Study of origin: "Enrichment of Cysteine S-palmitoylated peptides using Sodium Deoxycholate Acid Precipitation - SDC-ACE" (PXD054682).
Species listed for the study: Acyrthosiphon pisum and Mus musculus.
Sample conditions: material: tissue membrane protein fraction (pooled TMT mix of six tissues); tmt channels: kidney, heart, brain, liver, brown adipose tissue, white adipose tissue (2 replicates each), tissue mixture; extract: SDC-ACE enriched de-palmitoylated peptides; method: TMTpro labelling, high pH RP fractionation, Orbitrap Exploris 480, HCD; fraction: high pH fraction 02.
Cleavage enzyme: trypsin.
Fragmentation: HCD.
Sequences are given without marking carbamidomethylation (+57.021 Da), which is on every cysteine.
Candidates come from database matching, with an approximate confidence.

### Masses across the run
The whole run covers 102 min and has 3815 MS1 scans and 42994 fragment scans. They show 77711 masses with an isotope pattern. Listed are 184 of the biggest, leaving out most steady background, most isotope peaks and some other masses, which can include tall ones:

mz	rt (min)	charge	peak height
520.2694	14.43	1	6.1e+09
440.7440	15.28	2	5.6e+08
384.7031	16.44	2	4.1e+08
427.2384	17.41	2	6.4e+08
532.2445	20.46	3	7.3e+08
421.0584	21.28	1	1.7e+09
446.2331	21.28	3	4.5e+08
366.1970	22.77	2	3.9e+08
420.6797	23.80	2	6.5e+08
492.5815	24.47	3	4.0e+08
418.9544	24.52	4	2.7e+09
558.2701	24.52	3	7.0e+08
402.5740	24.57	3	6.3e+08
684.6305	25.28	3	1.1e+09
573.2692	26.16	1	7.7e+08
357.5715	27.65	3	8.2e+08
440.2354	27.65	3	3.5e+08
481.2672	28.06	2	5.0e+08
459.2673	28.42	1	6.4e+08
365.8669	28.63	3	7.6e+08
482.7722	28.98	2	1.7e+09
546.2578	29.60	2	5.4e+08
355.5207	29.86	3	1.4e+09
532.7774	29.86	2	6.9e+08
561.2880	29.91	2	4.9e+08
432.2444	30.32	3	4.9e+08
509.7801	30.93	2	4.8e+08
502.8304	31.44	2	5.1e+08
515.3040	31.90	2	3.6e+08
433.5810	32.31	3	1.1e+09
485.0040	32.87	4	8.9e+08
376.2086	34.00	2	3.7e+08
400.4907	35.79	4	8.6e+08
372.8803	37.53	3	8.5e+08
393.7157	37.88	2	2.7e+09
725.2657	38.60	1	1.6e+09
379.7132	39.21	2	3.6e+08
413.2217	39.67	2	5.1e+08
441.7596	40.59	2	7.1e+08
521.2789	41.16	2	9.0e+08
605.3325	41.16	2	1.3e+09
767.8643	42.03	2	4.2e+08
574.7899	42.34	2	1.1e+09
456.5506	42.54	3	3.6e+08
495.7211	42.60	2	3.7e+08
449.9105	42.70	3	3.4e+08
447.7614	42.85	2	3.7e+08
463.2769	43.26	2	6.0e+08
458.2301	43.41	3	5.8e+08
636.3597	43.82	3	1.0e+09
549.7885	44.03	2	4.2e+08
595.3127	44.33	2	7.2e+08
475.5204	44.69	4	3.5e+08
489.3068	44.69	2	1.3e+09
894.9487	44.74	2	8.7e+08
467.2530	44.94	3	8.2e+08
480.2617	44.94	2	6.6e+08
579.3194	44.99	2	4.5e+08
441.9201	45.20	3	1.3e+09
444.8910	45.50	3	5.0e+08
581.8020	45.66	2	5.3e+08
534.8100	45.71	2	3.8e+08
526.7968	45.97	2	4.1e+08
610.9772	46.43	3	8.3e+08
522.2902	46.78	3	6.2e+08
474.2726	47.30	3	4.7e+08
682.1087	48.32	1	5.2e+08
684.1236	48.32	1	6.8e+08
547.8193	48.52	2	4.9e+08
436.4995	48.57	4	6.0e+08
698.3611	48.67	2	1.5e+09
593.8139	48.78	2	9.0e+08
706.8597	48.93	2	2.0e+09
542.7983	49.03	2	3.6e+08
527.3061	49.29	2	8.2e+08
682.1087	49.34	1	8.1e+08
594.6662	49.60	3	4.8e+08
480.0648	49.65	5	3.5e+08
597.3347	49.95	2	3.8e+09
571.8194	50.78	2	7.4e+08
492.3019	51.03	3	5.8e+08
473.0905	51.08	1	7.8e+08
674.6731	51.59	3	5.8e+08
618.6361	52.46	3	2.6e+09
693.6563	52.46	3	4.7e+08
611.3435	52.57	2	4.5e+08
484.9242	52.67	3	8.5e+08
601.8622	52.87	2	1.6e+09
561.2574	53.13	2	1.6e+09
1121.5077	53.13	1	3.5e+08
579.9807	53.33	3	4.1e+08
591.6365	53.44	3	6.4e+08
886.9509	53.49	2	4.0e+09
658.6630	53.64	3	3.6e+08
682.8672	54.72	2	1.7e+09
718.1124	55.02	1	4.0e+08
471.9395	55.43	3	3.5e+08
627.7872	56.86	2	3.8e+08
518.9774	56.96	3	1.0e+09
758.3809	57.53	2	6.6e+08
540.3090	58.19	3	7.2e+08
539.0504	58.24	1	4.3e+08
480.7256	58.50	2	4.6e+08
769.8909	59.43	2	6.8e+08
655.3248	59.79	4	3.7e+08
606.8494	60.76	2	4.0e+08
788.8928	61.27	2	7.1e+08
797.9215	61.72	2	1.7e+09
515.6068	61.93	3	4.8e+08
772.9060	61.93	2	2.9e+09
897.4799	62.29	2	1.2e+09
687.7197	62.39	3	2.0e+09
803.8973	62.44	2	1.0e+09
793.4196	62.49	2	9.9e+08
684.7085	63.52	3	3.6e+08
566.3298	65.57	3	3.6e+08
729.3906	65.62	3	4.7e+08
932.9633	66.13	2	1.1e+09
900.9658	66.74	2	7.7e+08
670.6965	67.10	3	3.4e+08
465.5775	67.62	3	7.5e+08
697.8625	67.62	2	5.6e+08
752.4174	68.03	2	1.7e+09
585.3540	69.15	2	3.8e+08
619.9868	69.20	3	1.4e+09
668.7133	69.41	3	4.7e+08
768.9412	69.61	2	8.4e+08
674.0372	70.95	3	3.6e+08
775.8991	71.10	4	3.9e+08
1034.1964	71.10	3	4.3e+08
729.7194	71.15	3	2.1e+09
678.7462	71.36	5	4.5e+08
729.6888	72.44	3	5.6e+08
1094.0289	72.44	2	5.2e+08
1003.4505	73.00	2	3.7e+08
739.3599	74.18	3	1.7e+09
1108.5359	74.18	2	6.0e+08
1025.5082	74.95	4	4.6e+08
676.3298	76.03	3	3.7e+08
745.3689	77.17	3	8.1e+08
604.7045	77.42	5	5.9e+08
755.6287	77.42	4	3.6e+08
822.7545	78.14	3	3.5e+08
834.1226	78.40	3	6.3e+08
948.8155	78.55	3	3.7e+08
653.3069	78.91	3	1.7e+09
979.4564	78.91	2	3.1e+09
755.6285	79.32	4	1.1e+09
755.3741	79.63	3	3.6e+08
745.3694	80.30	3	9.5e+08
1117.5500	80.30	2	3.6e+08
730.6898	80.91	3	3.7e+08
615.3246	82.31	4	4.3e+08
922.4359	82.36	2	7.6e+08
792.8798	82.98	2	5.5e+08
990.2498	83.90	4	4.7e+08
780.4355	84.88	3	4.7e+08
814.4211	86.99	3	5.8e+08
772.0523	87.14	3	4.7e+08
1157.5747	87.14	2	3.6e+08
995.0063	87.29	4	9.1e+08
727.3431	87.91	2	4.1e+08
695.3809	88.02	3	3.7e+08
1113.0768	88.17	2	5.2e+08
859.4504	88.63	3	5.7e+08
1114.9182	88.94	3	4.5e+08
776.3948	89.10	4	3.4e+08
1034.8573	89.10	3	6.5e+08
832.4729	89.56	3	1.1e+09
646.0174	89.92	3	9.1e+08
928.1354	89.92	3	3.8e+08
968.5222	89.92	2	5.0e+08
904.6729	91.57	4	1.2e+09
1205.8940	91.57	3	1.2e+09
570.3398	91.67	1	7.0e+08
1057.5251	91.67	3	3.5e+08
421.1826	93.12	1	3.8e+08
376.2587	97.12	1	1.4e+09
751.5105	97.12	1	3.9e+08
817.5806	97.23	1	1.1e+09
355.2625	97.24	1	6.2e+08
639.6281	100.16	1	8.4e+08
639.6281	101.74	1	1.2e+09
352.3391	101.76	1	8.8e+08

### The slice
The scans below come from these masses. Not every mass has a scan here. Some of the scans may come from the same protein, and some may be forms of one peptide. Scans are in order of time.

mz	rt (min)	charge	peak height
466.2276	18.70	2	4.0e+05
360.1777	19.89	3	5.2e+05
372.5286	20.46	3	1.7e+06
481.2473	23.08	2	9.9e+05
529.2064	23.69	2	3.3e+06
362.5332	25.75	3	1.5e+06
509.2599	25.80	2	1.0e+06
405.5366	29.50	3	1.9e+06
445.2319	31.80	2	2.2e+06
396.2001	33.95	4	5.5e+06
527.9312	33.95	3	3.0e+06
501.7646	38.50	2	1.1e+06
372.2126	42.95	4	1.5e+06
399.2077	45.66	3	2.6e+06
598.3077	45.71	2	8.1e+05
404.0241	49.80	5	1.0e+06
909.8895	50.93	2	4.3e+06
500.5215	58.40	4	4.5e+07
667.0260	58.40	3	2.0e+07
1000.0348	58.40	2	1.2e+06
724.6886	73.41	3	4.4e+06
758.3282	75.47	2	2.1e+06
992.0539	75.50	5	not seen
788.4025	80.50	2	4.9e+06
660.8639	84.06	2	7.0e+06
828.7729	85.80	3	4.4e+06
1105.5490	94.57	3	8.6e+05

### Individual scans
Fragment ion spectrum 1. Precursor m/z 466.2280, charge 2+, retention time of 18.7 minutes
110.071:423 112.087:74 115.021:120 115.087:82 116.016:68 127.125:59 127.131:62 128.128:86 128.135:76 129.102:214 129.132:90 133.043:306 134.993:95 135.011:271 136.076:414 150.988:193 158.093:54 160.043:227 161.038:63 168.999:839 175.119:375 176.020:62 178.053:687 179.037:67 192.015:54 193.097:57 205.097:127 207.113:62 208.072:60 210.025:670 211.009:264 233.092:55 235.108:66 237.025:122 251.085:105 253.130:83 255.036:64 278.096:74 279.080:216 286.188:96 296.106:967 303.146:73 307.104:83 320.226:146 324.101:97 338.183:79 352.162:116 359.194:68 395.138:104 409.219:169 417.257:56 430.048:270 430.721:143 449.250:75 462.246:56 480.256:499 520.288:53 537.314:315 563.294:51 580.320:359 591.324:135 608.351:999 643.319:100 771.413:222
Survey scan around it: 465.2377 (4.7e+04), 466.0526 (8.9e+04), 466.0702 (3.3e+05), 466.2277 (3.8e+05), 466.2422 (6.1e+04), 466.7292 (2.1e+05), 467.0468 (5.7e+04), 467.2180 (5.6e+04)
Top candidate: CYAAYRK
Conf.: 85%
Peak annotations: imm(R-17) (112.087), y1-18 (129.102), a1 (133.043), imm(Y) (136.076), y2-17 (286.188), a2 (296.106), b2 (324.101), b3 (395.138), y3-17 (449.250), int. AAYR (462.246), y4-17 (520.288), y4 (537.314), y5-17 (591.324), y5 (608.351), y6 (771.413)

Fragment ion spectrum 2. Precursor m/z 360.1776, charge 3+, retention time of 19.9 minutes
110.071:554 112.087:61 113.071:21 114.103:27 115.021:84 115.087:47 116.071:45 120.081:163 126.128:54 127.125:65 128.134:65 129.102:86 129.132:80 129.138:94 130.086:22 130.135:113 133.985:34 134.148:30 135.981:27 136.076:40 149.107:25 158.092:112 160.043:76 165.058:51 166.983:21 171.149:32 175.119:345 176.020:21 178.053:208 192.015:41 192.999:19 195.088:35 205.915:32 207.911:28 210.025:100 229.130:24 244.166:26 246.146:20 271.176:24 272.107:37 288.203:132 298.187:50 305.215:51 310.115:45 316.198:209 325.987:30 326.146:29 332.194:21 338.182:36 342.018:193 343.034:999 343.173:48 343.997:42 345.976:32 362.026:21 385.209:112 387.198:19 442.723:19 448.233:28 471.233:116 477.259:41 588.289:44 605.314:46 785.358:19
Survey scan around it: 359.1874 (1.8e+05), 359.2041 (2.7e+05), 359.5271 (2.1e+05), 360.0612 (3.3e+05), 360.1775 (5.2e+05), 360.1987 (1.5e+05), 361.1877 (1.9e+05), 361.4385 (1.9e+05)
Top candidate: HGDFQRYR
Conf.: 98%
Peak annotations: imm(H) (110.071), imm(R-17) (112.087), imm(F) (120.081), imm(Y) (136.076), y1-17 (158.092), y1 (175.119), b2 (195.088), b3 (310.115), y2 (338.182), y5^2+ (385.209), y6^2+ (442.723), int. QRY (448.233), y7^2+ (471.233), y3-17 (477.259), y4-17 (605.314)

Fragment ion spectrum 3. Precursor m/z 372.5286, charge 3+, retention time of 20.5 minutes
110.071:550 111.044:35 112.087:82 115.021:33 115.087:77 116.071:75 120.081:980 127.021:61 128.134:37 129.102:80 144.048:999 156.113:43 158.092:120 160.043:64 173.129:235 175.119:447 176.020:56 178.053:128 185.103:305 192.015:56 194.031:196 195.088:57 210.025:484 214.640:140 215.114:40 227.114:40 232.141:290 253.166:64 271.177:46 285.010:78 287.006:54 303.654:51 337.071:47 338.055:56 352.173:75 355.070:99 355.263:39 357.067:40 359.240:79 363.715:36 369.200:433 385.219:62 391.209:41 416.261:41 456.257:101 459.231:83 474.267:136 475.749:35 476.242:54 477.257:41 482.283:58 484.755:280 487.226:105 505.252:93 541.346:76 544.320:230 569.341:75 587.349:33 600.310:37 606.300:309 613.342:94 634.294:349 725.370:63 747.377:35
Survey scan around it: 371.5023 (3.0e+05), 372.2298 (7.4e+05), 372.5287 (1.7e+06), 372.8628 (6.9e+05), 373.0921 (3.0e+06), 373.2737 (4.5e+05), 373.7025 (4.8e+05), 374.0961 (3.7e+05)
Top candidate: FSRNEIHGR
Conf.: 99%
Peak annotations: imm(H) (110.071), imm(R-17) (112.087), imm(F) (120.081), y1-17 (158.092), y1 (175.119), y3^2+ (185.103), int. HG (195.088), y2-17 (215.114), y2 (232.141), y3-17 (352.173), y3 (369.200), b3 (391.209), y8-18^2+ (475.749), y8-17^2+ (476.242), a4 (477.257), y4 (482.283), y8^2+ (484.755), int. SRNE (487.226), b4 (505.252), a5 (606.300), b5 (634.294), y6 (725.370), b6 (747.377)

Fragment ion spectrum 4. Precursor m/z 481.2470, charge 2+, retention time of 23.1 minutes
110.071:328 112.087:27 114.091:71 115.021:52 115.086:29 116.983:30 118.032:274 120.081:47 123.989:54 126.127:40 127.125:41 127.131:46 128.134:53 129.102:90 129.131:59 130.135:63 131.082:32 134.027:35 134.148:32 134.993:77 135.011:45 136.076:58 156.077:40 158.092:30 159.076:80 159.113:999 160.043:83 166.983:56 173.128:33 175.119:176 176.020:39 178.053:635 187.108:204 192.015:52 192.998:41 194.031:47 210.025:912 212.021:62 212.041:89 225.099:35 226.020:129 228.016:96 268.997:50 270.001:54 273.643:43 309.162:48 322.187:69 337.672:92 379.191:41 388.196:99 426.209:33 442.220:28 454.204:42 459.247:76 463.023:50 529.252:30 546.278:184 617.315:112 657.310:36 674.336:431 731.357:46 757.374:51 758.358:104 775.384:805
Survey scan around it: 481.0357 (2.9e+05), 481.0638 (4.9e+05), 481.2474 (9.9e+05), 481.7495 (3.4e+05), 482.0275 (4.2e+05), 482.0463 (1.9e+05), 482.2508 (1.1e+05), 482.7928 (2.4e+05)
Top candidate: SVTGASHFR
Conf.: 99%
Peak annotations: imm(H) (110.071), imm(R-17) (112.087), imm(F) (120.081), int. TG-28 (131.082), y1-17 (158.092), int. TG (159.076), a2 (159.113), y1 (175.119), b2 (187.108), int. SH (225.099), y4^2+ (273.643), y5^2+ (309.162), y2 (322.187), y6^2+ (337.672), y7-18^2+ (379.191), y7^2+ (388.196), y3-17 (442.220), y3 (459.247), y4-17 (529.252), y4 (546.278), y5 (617.315), y6-17 (657.310), y6 (674.336), y7-18 (757.374), y7-17 (758.358), y7 (775.384)

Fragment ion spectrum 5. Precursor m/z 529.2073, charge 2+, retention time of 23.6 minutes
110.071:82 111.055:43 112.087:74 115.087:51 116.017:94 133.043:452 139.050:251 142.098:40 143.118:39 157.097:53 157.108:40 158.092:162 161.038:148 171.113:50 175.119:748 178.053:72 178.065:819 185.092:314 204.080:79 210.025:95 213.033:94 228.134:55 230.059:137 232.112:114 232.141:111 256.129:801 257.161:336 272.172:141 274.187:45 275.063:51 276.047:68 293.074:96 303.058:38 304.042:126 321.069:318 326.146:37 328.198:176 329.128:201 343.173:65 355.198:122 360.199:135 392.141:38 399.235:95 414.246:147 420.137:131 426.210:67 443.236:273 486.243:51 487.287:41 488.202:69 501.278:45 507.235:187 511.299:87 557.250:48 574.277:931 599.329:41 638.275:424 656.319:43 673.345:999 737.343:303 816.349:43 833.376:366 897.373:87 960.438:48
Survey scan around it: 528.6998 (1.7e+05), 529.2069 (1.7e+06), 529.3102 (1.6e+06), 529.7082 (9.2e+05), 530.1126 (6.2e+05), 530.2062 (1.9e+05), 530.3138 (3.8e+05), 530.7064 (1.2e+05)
Top candidate: CCVMM[+15.9949]QGR
Conf.: 98%
Peak annotations: imm(R-17) (112.087), a1 (133.043), y1-18 (157.108), y1-17 (158.092), y1 (175.119), y2 (232.141), a2 (293.074), b2-18 (303.058), b2 (321.069), y3-17 (343.173), y3 (360.199), a3 (392.141), b3 (420.137), y4-64 (443.236), y4 (507.235), y5-64 (574.277), y5 (638.275), y6-64 (673.345), y6 (737.343), y7-64 (833.376), y7 (897.373)

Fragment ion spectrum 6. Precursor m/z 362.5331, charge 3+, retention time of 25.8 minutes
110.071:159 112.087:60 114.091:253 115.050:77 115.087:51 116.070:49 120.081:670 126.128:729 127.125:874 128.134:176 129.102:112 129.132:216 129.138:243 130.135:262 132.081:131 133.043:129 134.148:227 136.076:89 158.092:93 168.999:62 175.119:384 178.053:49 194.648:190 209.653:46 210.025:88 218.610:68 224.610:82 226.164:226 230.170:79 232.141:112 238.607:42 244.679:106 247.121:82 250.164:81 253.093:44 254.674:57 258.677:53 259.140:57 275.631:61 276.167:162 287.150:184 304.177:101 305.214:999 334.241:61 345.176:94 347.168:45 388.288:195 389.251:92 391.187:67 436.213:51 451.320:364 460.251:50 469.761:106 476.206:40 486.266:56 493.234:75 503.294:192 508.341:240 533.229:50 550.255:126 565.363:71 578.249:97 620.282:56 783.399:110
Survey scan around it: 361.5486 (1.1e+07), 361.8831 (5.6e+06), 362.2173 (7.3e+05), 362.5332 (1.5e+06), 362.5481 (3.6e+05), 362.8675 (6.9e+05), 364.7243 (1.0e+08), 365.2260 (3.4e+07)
Top candidate: no confident match

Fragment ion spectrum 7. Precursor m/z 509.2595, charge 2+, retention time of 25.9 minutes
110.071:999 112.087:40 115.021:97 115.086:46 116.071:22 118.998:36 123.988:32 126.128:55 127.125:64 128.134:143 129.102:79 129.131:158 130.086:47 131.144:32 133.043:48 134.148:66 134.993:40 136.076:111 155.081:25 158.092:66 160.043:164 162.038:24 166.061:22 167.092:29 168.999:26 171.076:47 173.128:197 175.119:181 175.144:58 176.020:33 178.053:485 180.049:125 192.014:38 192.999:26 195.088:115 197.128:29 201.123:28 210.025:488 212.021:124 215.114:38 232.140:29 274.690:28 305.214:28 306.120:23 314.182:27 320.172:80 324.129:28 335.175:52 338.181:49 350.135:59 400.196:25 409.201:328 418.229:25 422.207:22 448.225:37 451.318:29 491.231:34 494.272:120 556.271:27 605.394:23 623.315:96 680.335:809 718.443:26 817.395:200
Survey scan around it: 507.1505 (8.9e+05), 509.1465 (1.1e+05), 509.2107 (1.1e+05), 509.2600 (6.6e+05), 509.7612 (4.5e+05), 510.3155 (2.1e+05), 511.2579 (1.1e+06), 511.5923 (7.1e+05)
Top candidate: SLHGEYVGR
Conf.: 99%
Peak annotations: imm(H) (110.071), imm(R-17) (112.087), imm(Y) (136.076), y1-17 (158.092), int. HG-28 (167.092), a2 (173.128), y1 (175.119), int. HG (195.088), b2 (201.123), y2-17 (215.114), y2 (232.140), int. HGE-18 (306.120), y3-17 (314.182), b3-18 (320.172), int. HGE (324.129), b3 (338.181), int. GEY (350.135), y7-18^2+ (400.196), y7^2+ (409.201), b8^2+ (422.207), y4 (494.272), y5 (623.315), y6 (680.335), y7 (817.395)

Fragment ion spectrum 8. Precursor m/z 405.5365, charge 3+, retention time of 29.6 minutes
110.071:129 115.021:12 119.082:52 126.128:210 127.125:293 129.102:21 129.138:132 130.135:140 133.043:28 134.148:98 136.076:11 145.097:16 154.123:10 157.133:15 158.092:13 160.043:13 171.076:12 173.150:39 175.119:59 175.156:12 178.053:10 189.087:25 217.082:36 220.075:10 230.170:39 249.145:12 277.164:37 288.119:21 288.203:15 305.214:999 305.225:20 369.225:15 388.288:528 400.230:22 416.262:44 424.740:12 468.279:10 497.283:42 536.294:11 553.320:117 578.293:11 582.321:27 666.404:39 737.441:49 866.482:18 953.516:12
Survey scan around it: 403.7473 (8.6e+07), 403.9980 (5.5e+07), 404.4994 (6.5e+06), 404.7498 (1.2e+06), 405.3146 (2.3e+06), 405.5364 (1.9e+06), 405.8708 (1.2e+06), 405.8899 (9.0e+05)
Top candidate: TCSEAIHQLR
Conf.: 99%
Peak annotations: imm(H) (110.071), imm(C(cam)) (133.043), y1-17 (158.092), y1 (175.119), y4^2+ (277.164), y2 (288.203), y6^2+ (369.225), y3 (416.262), y7-18^2+ (424.740), y4-17 (536.294), y4 (553.320), y5 (666.404), y6 (737.441), y7 (866.482), y8 (953.516)

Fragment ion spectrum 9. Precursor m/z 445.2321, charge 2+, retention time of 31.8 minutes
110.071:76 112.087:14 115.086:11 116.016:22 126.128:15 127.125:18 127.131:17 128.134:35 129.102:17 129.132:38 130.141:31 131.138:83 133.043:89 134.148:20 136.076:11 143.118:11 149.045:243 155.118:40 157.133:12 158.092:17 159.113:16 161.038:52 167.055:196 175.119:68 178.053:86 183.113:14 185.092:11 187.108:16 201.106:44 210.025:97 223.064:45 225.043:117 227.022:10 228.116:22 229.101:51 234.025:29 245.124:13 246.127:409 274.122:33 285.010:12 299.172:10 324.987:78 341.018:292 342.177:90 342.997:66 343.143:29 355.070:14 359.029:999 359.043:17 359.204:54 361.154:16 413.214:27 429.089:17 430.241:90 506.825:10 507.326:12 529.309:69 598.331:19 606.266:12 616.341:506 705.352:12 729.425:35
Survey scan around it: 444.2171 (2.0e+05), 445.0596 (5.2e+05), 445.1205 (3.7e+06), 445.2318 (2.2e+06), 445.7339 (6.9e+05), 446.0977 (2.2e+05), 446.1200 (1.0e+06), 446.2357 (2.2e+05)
Top candidate: CISVAPSR
Conf.: 99%
Peak annotations: imm(R-17) (112.087), a1 (133.043), y1-17 (158.092), y1 (175.119), y2-17 (245.124), a2 (246.127), b2 (274.122), y3-17 (342.177), b3-18 (343.143), y3 (359.204), b3 (361.154), y4-17 (413.214), y4 (430.241), y5 (529.309), y6-18 (598.331), y6 (616.341), y7 (729.425)

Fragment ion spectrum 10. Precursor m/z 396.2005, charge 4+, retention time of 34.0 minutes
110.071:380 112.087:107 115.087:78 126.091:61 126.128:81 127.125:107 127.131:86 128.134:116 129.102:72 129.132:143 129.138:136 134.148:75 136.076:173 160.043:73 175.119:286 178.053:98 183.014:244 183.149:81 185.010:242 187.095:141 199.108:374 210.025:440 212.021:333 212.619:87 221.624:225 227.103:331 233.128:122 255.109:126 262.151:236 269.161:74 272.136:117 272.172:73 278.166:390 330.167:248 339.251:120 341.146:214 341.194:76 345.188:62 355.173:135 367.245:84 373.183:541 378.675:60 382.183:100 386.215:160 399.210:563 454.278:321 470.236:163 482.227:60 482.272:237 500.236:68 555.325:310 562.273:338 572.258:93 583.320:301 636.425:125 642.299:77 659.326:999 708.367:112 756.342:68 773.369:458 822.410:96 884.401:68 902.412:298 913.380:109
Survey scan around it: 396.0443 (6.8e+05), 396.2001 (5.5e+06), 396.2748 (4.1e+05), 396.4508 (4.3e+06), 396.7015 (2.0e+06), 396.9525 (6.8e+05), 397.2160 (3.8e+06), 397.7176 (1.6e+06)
Top candidate: TDRPLPENPYHSR
Conf.: 99%
Peak annotations: imm(H) (110.071), imm(R-17) (112.087), imm(Y) (136.076), y1 (175.119), b3^2+ (187.095), int. PE-28 (199.108), int. PE (227.103), y2 (262.151), int. DR (272.136), y5^2+ (330.167), int. PEN (341.146), a3 (345.188), b3-18 (355.173), int. RPL (367.245), b3 (373.183), y6-17^2+ (378.675), y3-17 (382.183), y3 (399.210), b4 (470.236), int. DRPL (482.272), y8^2+ (500.236), a5 (555.325), y4 (562.273), b5 (583.320), y5-17 (642.299), y5 (659.326), y6-17 (756.342), y6 (773.369), y7-18 (884.401), y7 (902.412)

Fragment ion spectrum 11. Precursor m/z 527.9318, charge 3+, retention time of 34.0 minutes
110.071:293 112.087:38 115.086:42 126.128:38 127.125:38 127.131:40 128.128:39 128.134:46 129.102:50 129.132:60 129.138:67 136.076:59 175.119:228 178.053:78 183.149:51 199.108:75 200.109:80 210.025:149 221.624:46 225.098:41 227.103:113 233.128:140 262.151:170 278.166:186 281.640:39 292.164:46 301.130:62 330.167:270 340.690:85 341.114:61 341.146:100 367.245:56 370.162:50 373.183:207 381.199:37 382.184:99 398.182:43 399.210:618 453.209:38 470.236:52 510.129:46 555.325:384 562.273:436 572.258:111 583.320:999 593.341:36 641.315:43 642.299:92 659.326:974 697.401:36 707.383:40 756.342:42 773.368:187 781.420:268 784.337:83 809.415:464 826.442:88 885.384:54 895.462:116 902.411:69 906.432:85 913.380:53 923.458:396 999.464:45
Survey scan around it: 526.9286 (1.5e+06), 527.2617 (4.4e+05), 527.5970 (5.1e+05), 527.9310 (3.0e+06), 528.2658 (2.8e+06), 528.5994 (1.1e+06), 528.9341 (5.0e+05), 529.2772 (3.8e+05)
Same neutral mass as scan 10, in a different charge state and at about the same time. Recurring here: scan 10's y1, y2, y3, y4, y5, y5^2+, y6 and y7.
Top candidate: TDRPLPENPYHSR
Conf.: 99%
Peak annotations: imm(H) (110.071), imm(R-17) (112.087), imm(Y) (136.076), y1 (175.119), int. PE-28 (199.108), y3^2+ (200.109), int. HS (225.098), int. PE (227.103), y2 (262.151), y4^2+ (281.640), b5^2+ (292.164), int. YH (301.130), y5^2+ (330.167), b6^2+ (340.690), int. PEN (341.146), int. RPL (367.245), b3 (373.183), y3-18 (381.199), y3-17 (382.184), int. PYH (398.182), y3 (399.210), b4-17 (453.209), b4 (470.236), a5 (555.325), y4 (562.273), b5 (583.320), y5-18 (641.315), y5-17 (642.299), y5 (659.326), y6-17 (756.342), y6 (773.368), a7 (781.420), b7 (809.415), y7-17 (885.384), a8 (895.462), y7 (902.411), b8-17 (906.432), b8 (923.458), y8 (999.464)

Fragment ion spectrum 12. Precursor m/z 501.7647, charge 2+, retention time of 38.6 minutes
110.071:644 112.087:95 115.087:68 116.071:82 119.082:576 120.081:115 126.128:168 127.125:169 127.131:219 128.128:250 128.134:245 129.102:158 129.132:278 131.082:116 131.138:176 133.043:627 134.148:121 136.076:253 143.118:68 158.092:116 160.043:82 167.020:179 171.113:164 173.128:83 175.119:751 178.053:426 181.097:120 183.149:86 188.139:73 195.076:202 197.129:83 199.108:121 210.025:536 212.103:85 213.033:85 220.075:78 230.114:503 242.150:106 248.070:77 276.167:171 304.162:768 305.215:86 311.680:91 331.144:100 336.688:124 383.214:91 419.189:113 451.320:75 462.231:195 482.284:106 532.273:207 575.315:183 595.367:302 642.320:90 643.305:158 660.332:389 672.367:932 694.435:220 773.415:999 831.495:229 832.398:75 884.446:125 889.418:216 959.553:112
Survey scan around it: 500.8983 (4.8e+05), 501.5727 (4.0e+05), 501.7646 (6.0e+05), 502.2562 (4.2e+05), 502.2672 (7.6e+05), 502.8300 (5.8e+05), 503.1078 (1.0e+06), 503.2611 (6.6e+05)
Top candidate: TQLQLDER
Conf.: 99%
Peak annotations: imm(R-17) (112.087), y1-17 (158.092), y1 (175.119), b2-18 (212.103), b2 (230.114), y2 (304.162), y3 (419.189), y4 (532.273), y5-18 (642.320), y5-17 (643.305), y5 (660.332), y6 (773.415), y7-17 (884.446)

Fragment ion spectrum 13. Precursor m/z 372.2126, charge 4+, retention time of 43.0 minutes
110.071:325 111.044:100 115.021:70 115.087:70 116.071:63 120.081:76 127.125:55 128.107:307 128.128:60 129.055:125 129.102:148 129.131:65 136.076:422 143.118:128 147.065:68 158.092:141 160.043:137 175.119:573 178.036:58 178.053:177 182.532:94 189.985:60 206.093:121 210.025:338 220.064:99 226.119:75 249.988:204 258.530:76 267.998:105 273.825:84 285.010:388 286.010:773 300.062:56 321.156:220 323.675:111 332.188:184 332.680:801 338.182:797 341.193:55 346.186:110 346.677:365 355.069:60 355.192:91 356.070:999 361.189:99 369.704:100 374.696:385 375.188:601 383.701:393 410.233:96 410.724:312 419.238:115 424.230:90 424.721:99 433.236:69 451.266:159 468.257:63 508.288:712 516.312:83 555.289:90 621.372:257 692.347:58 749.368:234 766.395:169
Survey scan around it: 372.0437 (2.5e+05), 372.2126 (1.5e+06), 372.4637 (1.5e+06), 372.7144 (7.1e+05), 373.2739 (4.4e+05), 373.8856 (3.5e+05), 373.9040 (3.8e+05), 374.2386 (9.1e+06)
Top candidate: QTVRSHGVLGLYR
Conf.: 99%
Peak annotations: imm(H) (110.071), imm(Y) (136.076), y1-17 (158.092), y1 (175.119), y2-17 (321.156), y2 (338.182), b6-18^2+ (346.186), b6-17^2+ (346.677), b6^2+ (355.192), b7-18^2+ (374.696), b7-17^2+ (375.188), b7^2+ (383.701), b8-18^2+ (424.230), b8-17^2+ (424.721), b8^2+ (433.236), y3 (451.266), b4-17 (468.257), y4 (508.288), b5-17 (555.289), y5 (621.372), b6-17 (692.347), b7-17 (749.368), b7 (766.395)

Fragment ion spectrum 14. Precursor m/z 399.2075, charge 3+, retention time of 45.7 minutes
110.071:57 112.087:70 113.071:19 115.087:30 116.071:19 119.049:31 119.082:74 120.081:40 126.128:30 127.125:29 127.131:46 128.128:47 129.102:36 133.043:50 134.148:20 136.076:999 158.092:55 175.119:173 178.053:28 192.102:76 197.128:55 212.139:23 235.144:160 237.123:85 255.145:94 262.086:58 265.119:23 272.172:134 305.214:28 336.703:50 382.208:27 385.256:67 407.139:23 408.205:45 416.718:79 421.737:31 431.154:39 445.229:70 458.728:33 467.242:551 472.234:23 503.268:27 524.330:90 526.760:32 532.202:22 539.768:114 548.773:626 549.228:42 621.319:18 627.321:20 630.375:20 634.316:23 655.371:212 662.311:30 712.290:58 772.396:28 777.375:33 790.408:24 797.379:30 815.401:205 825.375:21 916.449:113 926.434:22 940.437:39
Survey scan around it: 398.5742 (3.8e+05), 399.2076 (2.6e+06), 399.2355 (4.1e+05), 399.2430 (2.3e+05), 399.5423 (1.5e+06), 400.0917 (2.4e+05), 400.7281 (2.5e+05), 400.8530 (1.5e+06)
Top candidate: VYTCMRIPR
Conf.: 99%
Peak annotations: imm(R-17) (112.087), imm(C(cam)) (133.043), imm(Y) (136.076), y1-17 (158.092), y1 (175.119), a2 (235.144), int. YT-28 (237.123), y2-17 (255.145), int. TC (262.086), int. YT (265.119), y2 (272.172), y5^2+ (336.703), y3 (385.256), y6-17^2+ (408.205), y6^2+ (416.718), y7-17^2+ (458.728), y7^2+ (467.242), y4-17 (524.330), y8-18^2+ (539.768), y8^2+ (548.773), int. TCMR (549.228), y5-17 (655.371), y6-17 (815.401), y7-17 (916.449)

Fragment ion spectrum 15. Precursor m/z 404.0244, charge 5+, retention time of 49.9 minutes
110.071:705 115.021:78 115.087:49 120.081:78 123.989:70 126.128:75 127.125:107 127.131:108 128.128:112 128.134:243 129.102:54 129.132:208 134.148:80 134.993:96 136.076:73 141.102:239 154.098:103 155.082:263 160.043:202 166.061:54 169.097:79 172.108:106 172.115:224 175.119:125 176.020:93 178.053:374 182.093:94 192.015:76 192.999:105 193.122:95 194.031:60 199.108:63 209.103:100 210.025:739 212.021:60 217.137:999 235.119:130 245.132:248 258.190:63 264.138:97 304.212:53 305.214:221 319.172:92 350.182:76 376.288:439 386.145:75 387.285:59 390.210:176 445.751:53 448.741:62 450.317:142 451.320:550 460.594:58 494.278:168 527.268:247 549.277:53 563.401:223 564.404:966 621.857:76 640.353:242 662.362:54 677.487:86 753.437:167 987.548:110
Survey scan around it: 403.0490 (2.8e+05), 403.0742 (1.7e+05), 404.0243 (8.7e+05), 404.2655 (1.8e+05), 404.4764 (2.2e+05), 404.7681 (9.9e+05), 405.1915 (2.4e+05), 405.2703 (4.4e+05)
Top candidate: QAPAPTAHAALPHLLHASGR
Conf.: 99%
Peak annotations: imm(H) (110.071), a2 (172.108), y1 (175.119), b2-18 (182.093), y5^2+ (264.138), y3 (319.172), b4-18 (350.182), y4 (390.210), y8^2+ (445.751), y13^3+ (460.594), y9^2+ (494.278), y5 (527.268), int. PTAHAA (549.277), y12^2+ (621.857), y6 (640.353), y7 (753.437), y9 (987.548)

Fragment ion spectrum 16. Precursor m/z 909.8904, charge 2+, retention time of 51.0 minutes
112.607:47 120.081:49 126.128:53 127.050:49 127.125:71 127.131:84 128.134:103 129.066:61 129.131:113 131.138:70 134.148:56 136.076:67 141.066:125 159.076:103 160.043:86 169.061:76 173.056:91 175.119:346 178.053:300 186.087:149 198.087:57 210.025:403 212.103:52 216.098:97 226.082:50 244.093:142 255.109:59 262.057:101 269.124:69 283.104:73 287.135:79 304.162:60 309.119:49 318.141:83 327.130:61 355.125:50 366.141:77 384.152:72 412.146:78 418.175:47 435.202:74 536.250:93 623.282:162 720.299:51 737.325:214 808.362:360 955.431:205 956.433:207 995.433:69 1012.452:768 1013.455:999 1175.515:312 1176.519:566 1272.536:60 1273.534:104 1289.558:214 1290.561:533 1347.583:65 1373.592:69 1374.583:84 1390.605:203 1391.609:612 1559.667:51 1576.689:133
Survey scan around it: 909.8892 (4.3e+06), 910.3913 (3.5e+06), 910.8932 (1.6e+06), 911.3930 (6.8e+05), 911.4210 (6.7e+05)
Top candidate: GN[+0.9840]AGQTNYGFANSTMER
Conf.: 98%
Peak annotations: imm(F) (120.081), int. AG (129.066), imm(Y) (136.076), b2 (173.056), y1 (175.119), int. GQ (186.087), a3 (216.098), b3-18 (226.082), b3 (244.093), b4-18 (283.104), y2-17 (287.135), y2 (304.162), b5-17 (412.146), y3-17 (418.175), y3 (435.202), y4 (536.250), y5 (623.282), y6-17 (720.299), y6 (737.325), y7 (808.362), y8 (955.431), y8 M+1 (956.433), y9-17 (995.433), y9 (1012.452), y10 (1175.515), y11-17 (1272.536), y11 (1289.558), y12 (1390.605)

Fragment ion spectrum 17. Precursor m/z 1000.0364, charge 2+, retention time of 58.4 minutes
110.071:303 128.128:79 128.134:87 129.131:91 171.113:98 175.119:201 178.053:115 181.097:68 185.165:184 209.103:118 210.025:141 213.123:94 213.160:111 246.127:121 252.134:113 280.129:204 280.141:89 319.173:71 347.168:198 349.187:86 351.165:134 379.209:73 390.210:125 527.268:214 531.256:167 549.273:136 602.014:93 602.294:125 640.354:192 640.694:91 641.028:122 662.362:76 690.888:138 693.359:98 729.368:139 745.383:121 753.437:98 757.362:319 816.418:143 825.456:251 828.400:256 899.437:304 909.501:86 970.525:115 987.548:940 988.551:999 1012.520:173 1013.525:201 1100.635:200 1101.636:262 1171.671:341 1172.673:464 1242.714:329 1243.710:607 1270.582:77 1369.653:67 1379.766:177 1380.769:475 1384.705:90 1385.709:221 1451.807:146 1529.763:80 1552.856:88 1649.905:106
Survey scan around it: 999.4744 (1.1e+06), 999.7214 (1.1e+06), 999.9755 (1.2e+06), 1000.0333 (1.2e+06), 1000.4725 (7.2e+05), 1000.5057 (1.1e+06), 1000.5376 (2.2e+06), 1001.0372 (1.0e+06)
Compared with scan 15, this peptide measures about 17.03 Da lighter. The peaks in common include that scan's y1, y3, y4, y5, y6, y7 and y9.
Top candidate: [-17.0265]-QAPAPTAHAALPHLLHASGR
Conf.: 99%
Peak annotations: imm(H) (110.071), y1 (175.119), int. AH (209.103), a3 (252.134), b3 (280.129), int. AHA (280.141), y3 (319.173), b4 (351.165), y4 (390.210), y5 (527.268), b6-18 (531.256), b7-18 (602.294), y6 (640.354), a8 (729.368), y7 (753.437), b8 (757.362), b9 (828.400), b10 (899.437), y9-17 (970.525), y9 (987.548), y9 M+1 (988.551), b11 (1012.520), b11 M+1 (1013.525), y10 (1100.635), y10 M+1 (1101.636), y11 (1171.671), y11 M+1 (1172.673), y12 (1242.714), y13 (1379.766)

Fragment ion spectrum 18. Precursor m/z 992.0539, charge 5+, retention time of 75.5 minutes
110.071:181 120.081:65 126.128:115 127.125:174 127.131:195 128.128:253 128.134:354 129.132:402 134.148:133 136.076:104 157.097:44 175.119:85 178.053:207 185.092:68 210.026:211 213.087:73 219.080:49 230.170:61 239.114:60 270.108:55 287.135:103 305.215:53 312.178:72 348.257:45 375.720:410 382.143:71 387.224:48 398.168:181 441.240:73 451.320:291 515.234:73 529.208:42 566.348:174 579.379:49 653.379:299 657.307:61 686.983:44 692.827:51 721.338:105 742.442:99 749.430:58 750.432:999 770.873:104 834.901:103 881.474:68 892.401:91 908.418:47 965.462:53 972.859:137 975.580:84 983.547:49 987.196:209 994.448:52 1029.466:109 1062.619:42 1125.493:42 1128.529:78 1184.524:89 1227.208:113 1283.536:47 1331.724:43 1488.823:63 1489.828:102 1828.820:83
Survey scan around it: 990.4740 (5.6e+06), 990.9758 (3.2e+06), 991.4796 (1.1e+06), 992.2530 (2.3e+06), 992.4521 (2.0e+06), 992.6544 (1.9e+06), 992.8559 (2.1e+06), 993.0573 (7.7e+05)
Top candidate: no peptide assigned

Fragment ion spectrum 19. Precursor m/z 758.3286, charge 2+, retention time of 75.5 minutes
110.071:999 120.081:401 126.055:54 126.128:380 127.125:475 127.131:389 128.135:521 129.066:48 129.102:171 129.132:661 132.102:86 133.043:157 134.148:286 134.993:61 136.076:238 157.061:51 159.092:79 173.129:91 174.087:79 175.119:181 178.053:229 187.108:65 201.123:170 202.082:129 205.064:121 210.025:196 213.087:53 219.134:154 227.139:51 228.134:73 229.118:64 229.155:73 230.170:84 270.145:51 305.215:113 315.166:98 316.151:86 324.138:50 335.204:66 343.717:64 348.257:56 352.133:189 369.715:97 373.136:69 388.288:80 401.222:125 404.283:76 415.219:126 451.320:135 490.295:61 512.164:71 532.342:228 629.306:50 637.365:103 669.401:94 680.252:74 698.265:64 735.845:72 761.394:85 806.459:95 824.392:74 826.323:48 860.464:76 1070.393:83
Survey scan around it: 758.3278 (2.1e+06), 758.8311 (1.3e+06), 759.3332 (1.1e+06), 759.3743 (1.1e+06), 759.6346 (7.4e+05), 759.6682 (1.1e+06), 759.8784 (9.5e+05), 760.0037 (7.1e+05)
Top candidate: M[+15.9949]GFCSVQEDINSL
Conf.: 99%
Peak annotations: imm(F) (120.081), y1 (132.102), imm(C(cam)) (133.043), y2-18 (201.123), b2 (205.064), y2 (219.134), y3-18 (315.166), y3-17 (316.151), a3 (324.138), b3 (352.133), b4 (512.164), b6-18 (680.252), b6 (698.265), b7 (826.323), b9 (1070.393)

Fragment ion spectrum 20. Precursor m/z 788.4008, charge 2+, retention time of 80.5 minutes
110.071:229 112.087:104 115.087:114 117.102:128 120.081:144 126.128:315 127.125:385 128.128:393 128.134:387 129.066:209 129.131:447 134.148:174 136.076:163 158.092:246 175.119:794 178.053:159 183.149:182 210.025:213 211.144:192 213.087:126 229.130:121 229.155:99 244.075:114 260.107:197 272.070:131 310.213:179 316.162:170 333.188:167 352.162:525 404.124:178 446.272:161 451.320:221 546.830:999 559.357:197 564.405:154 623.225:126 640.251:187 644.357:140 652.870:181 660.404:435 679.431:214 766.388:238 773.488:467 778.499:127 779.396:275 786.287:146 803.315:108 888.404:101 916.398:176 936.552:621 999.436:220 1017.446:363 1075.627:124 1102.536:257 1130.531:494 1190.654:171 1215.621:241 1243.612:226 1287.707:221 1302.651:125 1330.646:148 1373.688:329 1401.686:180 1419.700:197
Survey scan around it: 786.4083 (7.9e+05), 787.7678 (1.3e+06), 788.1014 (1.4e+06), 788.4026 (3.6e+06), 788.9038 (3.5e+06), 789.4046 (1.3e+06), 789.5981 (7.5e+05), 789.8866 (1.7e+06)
Top candidate: [-17.0265]-QCPDRYLTLLSAR
Conf.: 99%
Peak annotations: imm(R-17) (112.087), imm(Y) (136.076), y1-17 (158.092), y1 (175.119), int. PD (213.087), y2-17 (229.130), a2 (244.075), b2 (272.070), y3-17 (316.162), y3 (333.188), y4 (446.272), y9^2+ (546.830), y5 (559.357), b5-17 (623.225), b5 (640.251), y11-17^2+ (644.357), y11^2+ (652.870), y6 (660.404), y7 (773.488), p-18^2+ (779.396), b6-17 (786.287), b6 (803.315), a7 (888.404), b7 (916.398), y8 (936.552), b8-18 (999.436), b8 (1017.446), y9-17 (1075.627), a9 (1102.536), b9 (1130.531), y10-17 (1190.654), a10 (1215.621), b10 (1243.612), y11-17 (1287.707), a11 (1302.651), b11 (1330.646), a12 (1373.688), b12 (1401.686)

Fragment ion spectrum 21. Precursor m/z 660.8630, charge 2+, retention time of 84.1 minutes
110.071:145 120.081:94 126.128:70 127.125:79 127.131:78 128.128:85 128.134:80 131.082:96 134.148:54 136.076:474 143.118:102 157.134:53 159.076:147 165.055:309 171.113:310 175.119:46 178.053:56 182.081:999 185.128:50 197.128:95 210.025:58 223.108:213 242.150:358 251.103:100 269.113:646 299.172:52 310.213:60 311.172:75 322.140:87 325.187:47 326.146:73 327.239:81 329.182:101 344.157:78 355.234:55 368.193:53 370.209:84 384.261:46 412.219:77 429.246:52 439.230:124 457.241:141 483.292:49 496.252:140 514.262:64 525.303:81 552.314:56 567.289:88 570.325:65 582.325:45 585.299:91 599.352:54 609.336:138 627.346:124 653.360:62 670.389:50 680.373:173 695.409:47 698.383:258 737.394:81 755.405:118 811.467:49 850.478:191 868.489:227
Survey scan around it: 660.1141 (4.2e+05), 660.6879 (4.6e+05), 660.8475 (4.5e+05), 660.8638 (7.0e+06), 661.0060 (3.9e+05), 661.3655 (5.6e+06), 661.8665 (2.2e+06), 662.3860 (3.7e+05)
Top candidate: LGALSGAGALGLASY
Conf.: 99%
Peak annotations: int. AS-28 (131.082), imm(Y) (136.076), a2 (143.118), int. AL-28 (157.134), int. AS (159.076), b2 (171.113), y1 (182.081), int. AL (185.128), b3 (242.150), y2-18 (251.103), y2 (269.113), int. GALG (299.172), y3-18 (322.140), a4 (327.239), int. GALS (329.182), b4 (355.234), b7-18 (552.314), b7 (570.325), a8 (599.352), b8-18 (609.336), b8 (627.346), a9 (670.389), b9-18 (680.373), b9 (698.383), b10 (811.467), b11-18 (850.478), b11 (868.489)

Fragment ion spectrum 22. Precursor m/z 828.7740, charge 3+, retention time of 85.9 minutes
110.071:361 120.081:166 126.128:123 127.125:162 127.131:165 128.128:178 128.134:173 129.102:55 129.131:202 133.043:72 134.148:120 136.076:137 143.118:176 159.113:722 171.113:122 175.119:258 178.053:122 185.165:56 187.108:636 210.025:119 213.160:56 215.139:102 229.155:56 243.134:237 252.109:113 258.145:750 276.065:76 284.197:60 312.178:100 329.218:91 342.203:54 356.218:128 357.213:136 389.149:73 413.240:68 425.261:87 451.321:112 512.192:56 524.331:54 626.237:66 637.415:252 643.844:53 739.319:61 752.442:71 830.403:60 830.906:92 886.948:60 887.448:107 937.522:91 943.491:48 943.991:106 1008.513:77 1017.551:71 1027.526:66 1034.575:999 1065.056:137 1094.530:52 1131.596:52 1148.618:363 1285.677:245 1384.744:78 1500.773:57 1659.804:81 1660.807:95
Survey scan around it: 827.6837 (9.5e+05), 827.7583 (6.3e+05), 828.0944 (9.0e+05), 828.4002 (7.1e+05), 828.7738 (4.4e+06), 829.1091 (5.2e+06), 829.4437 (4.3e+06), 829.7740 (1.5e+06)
Top candidate: SVAVLELICDVHNPGQDLVIHR
Conf.: 99%
Peak annotations: imm(H) (110.071), imm(C(cam)) (133.043), int. VA-28 (143.118), a2 (159.113), int. VA (171.113), y1 (175.119), int. VL-28 (185.165), b2 (187.108), int. VL (213.160), int. LE-28 (215.139), int. LE (243.134), int. HN (252.109), b3 (258.145), int. CD (276.065), int. AVL (284.197), y2 (312.178), a4 (329.218), int. VLE (342.203), int. LEL (356.218), b4 (357.213), int. ICD (389.149), int. AVLE (413.240), y3 (425.261), int. CDVH (512.192), y4 (524.331), y5 (637.415), y6 (752.442), y14^2+ (830.403), y14^2+ M+1 (830.906), y15^2+ (886.948), y15^2+ M+1 (887.448), y8 (937.522), y16^2+ (943.491), y16^2+ M+1 (943.991), y9-17 (1017.551), y9 (1034.575), y10-17 (1131.596), y10 (1148.618), y11 (1285.677), y12 (1384.744), y14 (1659.804), y14 M+1 (1660.807)

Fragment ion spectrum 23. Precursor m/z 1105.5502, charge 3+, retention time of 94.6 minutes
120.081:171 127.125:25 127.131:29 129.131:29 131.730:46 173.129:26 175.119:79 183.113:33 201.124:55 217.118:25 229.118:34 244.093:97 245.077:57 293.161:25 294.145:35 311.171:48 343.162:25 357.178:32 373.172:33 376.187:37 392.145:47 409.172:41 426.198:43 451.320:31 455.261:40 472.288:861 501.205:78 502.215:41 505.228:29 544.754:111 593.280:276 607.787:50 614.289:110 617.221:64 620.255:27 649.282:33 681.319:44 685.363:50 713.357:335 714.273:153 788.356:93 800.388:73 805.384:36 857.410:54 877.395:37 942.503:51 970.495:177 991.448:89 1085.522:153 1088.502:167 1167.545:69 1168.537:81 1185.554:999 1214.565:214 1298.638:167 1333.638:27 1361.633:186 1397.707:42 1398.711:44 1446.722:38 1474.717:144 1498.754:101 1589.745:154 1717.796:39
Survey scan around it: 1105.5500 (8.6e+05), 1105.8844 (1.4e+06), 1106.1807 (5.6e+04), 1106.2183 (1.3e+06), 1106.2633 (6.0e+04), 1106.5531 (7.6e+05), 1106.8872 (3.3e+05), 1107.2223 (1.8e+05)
Top candidate: DRNDLVSGIDEFLDQVTVLPPGEW[+31.9898]DPSIR
Conf.: 90%
Peak annotations: imm(F) (120.081), int. VT-28 (173.129), y1 (175.119), int. VT-18 (183.113), int. VT (201.124), int. DL (229.118), int. DQ (244.093), int. DE (245.077), int. NDL (343.162), int. LDQ (357.178), int. SGID (373.172), int. FLD (376.187), int. DEF (392.145), y4-17 (455.261), y4 (472.288), b4 (501.205), int. IDEF (505.228), y9^2+ (544.754), y10^2+ (593.280), b11^2+ (607.787), b5 (614.289), int. PGEW[+31.9898]D (617.221), b12^2+ (681.319), a6 (685.363), b6 (713.357), int. PPGEW[+31.9898]D (714.273), y6-17 (788.356), b7 (800.388), y6 (805.384), b8 (857.410), a9 (942.503), b9 (970.495), y8 (991.448), b10 (1085.522), y9 (1088.502), y10-18 (1167.545), y10-17 (1168.537), y10 (1185.554), b11 (1214.565), y11 (1298.638), a12 (1333.638), b12 (1361.633), y12 (1397.707), y25-18^2+ (1398.711), a13 (1446.722), b13 (1474.717), y13 (1498.754), b14 (1589.745), b15 (1717.796)

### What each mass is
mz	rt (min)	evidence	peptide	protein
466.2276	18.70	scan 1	CYAAYRK	Hmgcs2
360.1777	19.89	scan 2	HGDFQRYR	Srp68
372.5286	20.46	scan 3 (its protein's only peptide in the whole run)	FSRNEIHGR	Rftn1 (rests on one peptide)
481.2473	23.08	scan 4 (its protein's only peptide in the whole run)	SVTGASHFR	Farp2 (rests on one peptide)
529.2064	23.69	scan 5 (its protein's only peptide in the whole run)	CCVMM[+15.9949]QGR	Pnp (rests on one peptide)
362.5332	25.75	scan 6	unknown	-
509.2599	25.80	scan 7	SLHGEYVGR	Slc4a10
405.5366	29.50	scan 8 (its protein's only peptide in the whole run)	TCSEAIHQLR	Stx18 (rests on one peptide)
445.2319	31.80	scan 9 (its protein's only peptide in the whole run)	CISVAPSR	Lyst (rests on one peptide)
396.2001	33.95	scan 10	TDRPLPENPYHSR	Ndufa8
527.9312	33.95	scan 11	TDRPLPENPYHSR	Ndufa8
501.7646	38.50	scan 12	TQLQLDER	Slc25a1
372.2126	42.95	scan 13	QTVRSHGVLGLYR	Slc25a1
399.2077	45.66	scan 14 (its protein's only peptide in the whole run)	VYTCMRIPR	Tapt1 (rests on one peptide)
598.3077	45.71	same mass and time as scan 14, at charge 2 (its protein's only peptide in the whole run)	VYTCMRIPR	Tapt1 (rests on one peptide)
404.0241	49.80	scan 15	QAPAPTAHAALPHLLHASGR	Fasn
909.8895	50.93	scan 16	GN[+0.9840]AGQTNYGFANSTMER	Fasn
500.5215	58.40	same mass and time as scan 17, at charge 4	[-17.0265]-QAPAPTAHAALPHLLHASGR	Fasn
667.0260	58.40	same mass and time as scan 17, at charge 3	[-17.0265]-QAPAPTAHAALPHLLHASGR	Fasn
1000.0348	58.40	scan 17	[-17.0265]-QAPAPTAHAALPHLLHASGR	Fasn
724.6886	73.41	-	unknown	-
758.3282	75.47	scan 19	M[+15.9949]GFCSVQEDINSL	Hmgcs2
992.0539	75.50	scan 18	unknown	-
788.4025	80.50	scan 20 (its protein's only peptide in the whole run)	[-17.0265]-QCPDRYLTLLSAR	Slc44a2 (rests on one peptide)
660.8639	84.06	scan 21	LGALSGAGALGLASY	Tmem256
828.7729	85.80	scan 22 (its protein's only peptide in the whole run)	SVAVLELICDVHNPGQDLVIHR	Gtf3c4 (rests on one peptide)
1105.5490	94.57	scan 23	DRNDLVSGIDEFLDQVTVLPPGEW[+31.9898]DPSIR	Slc4a10

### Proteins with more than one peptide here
- Scans 1 and 19: 2 peptides of Hydroxymethylglutaryl-CoA synthase, mitochondrial (Hmgcs2, P54869). These scans cover residues 93-105 and 269-275 of its 508 residues.
- Scans 7 and 23: 2 peptides of Sodium-driven chloride bicarbonate exchanger (Slc4a10, Q5DTL9). These scans cover residues 409-437 and 705-713 of its 1118 residues.
- Scans 12 and 13: 2 peptides of Tricarboxylate transport protein, mitochondrial (Slc25a1, Q8JZU2). These scans cover residues 51-58 and 73-85 of its 311 residues.
- Scans 15, 16 and 17: 2 peptides of Fatty acid synthase (Fasn, P19096). These scans cover residues 410-429 and 2020-2036 of its 2504 residues.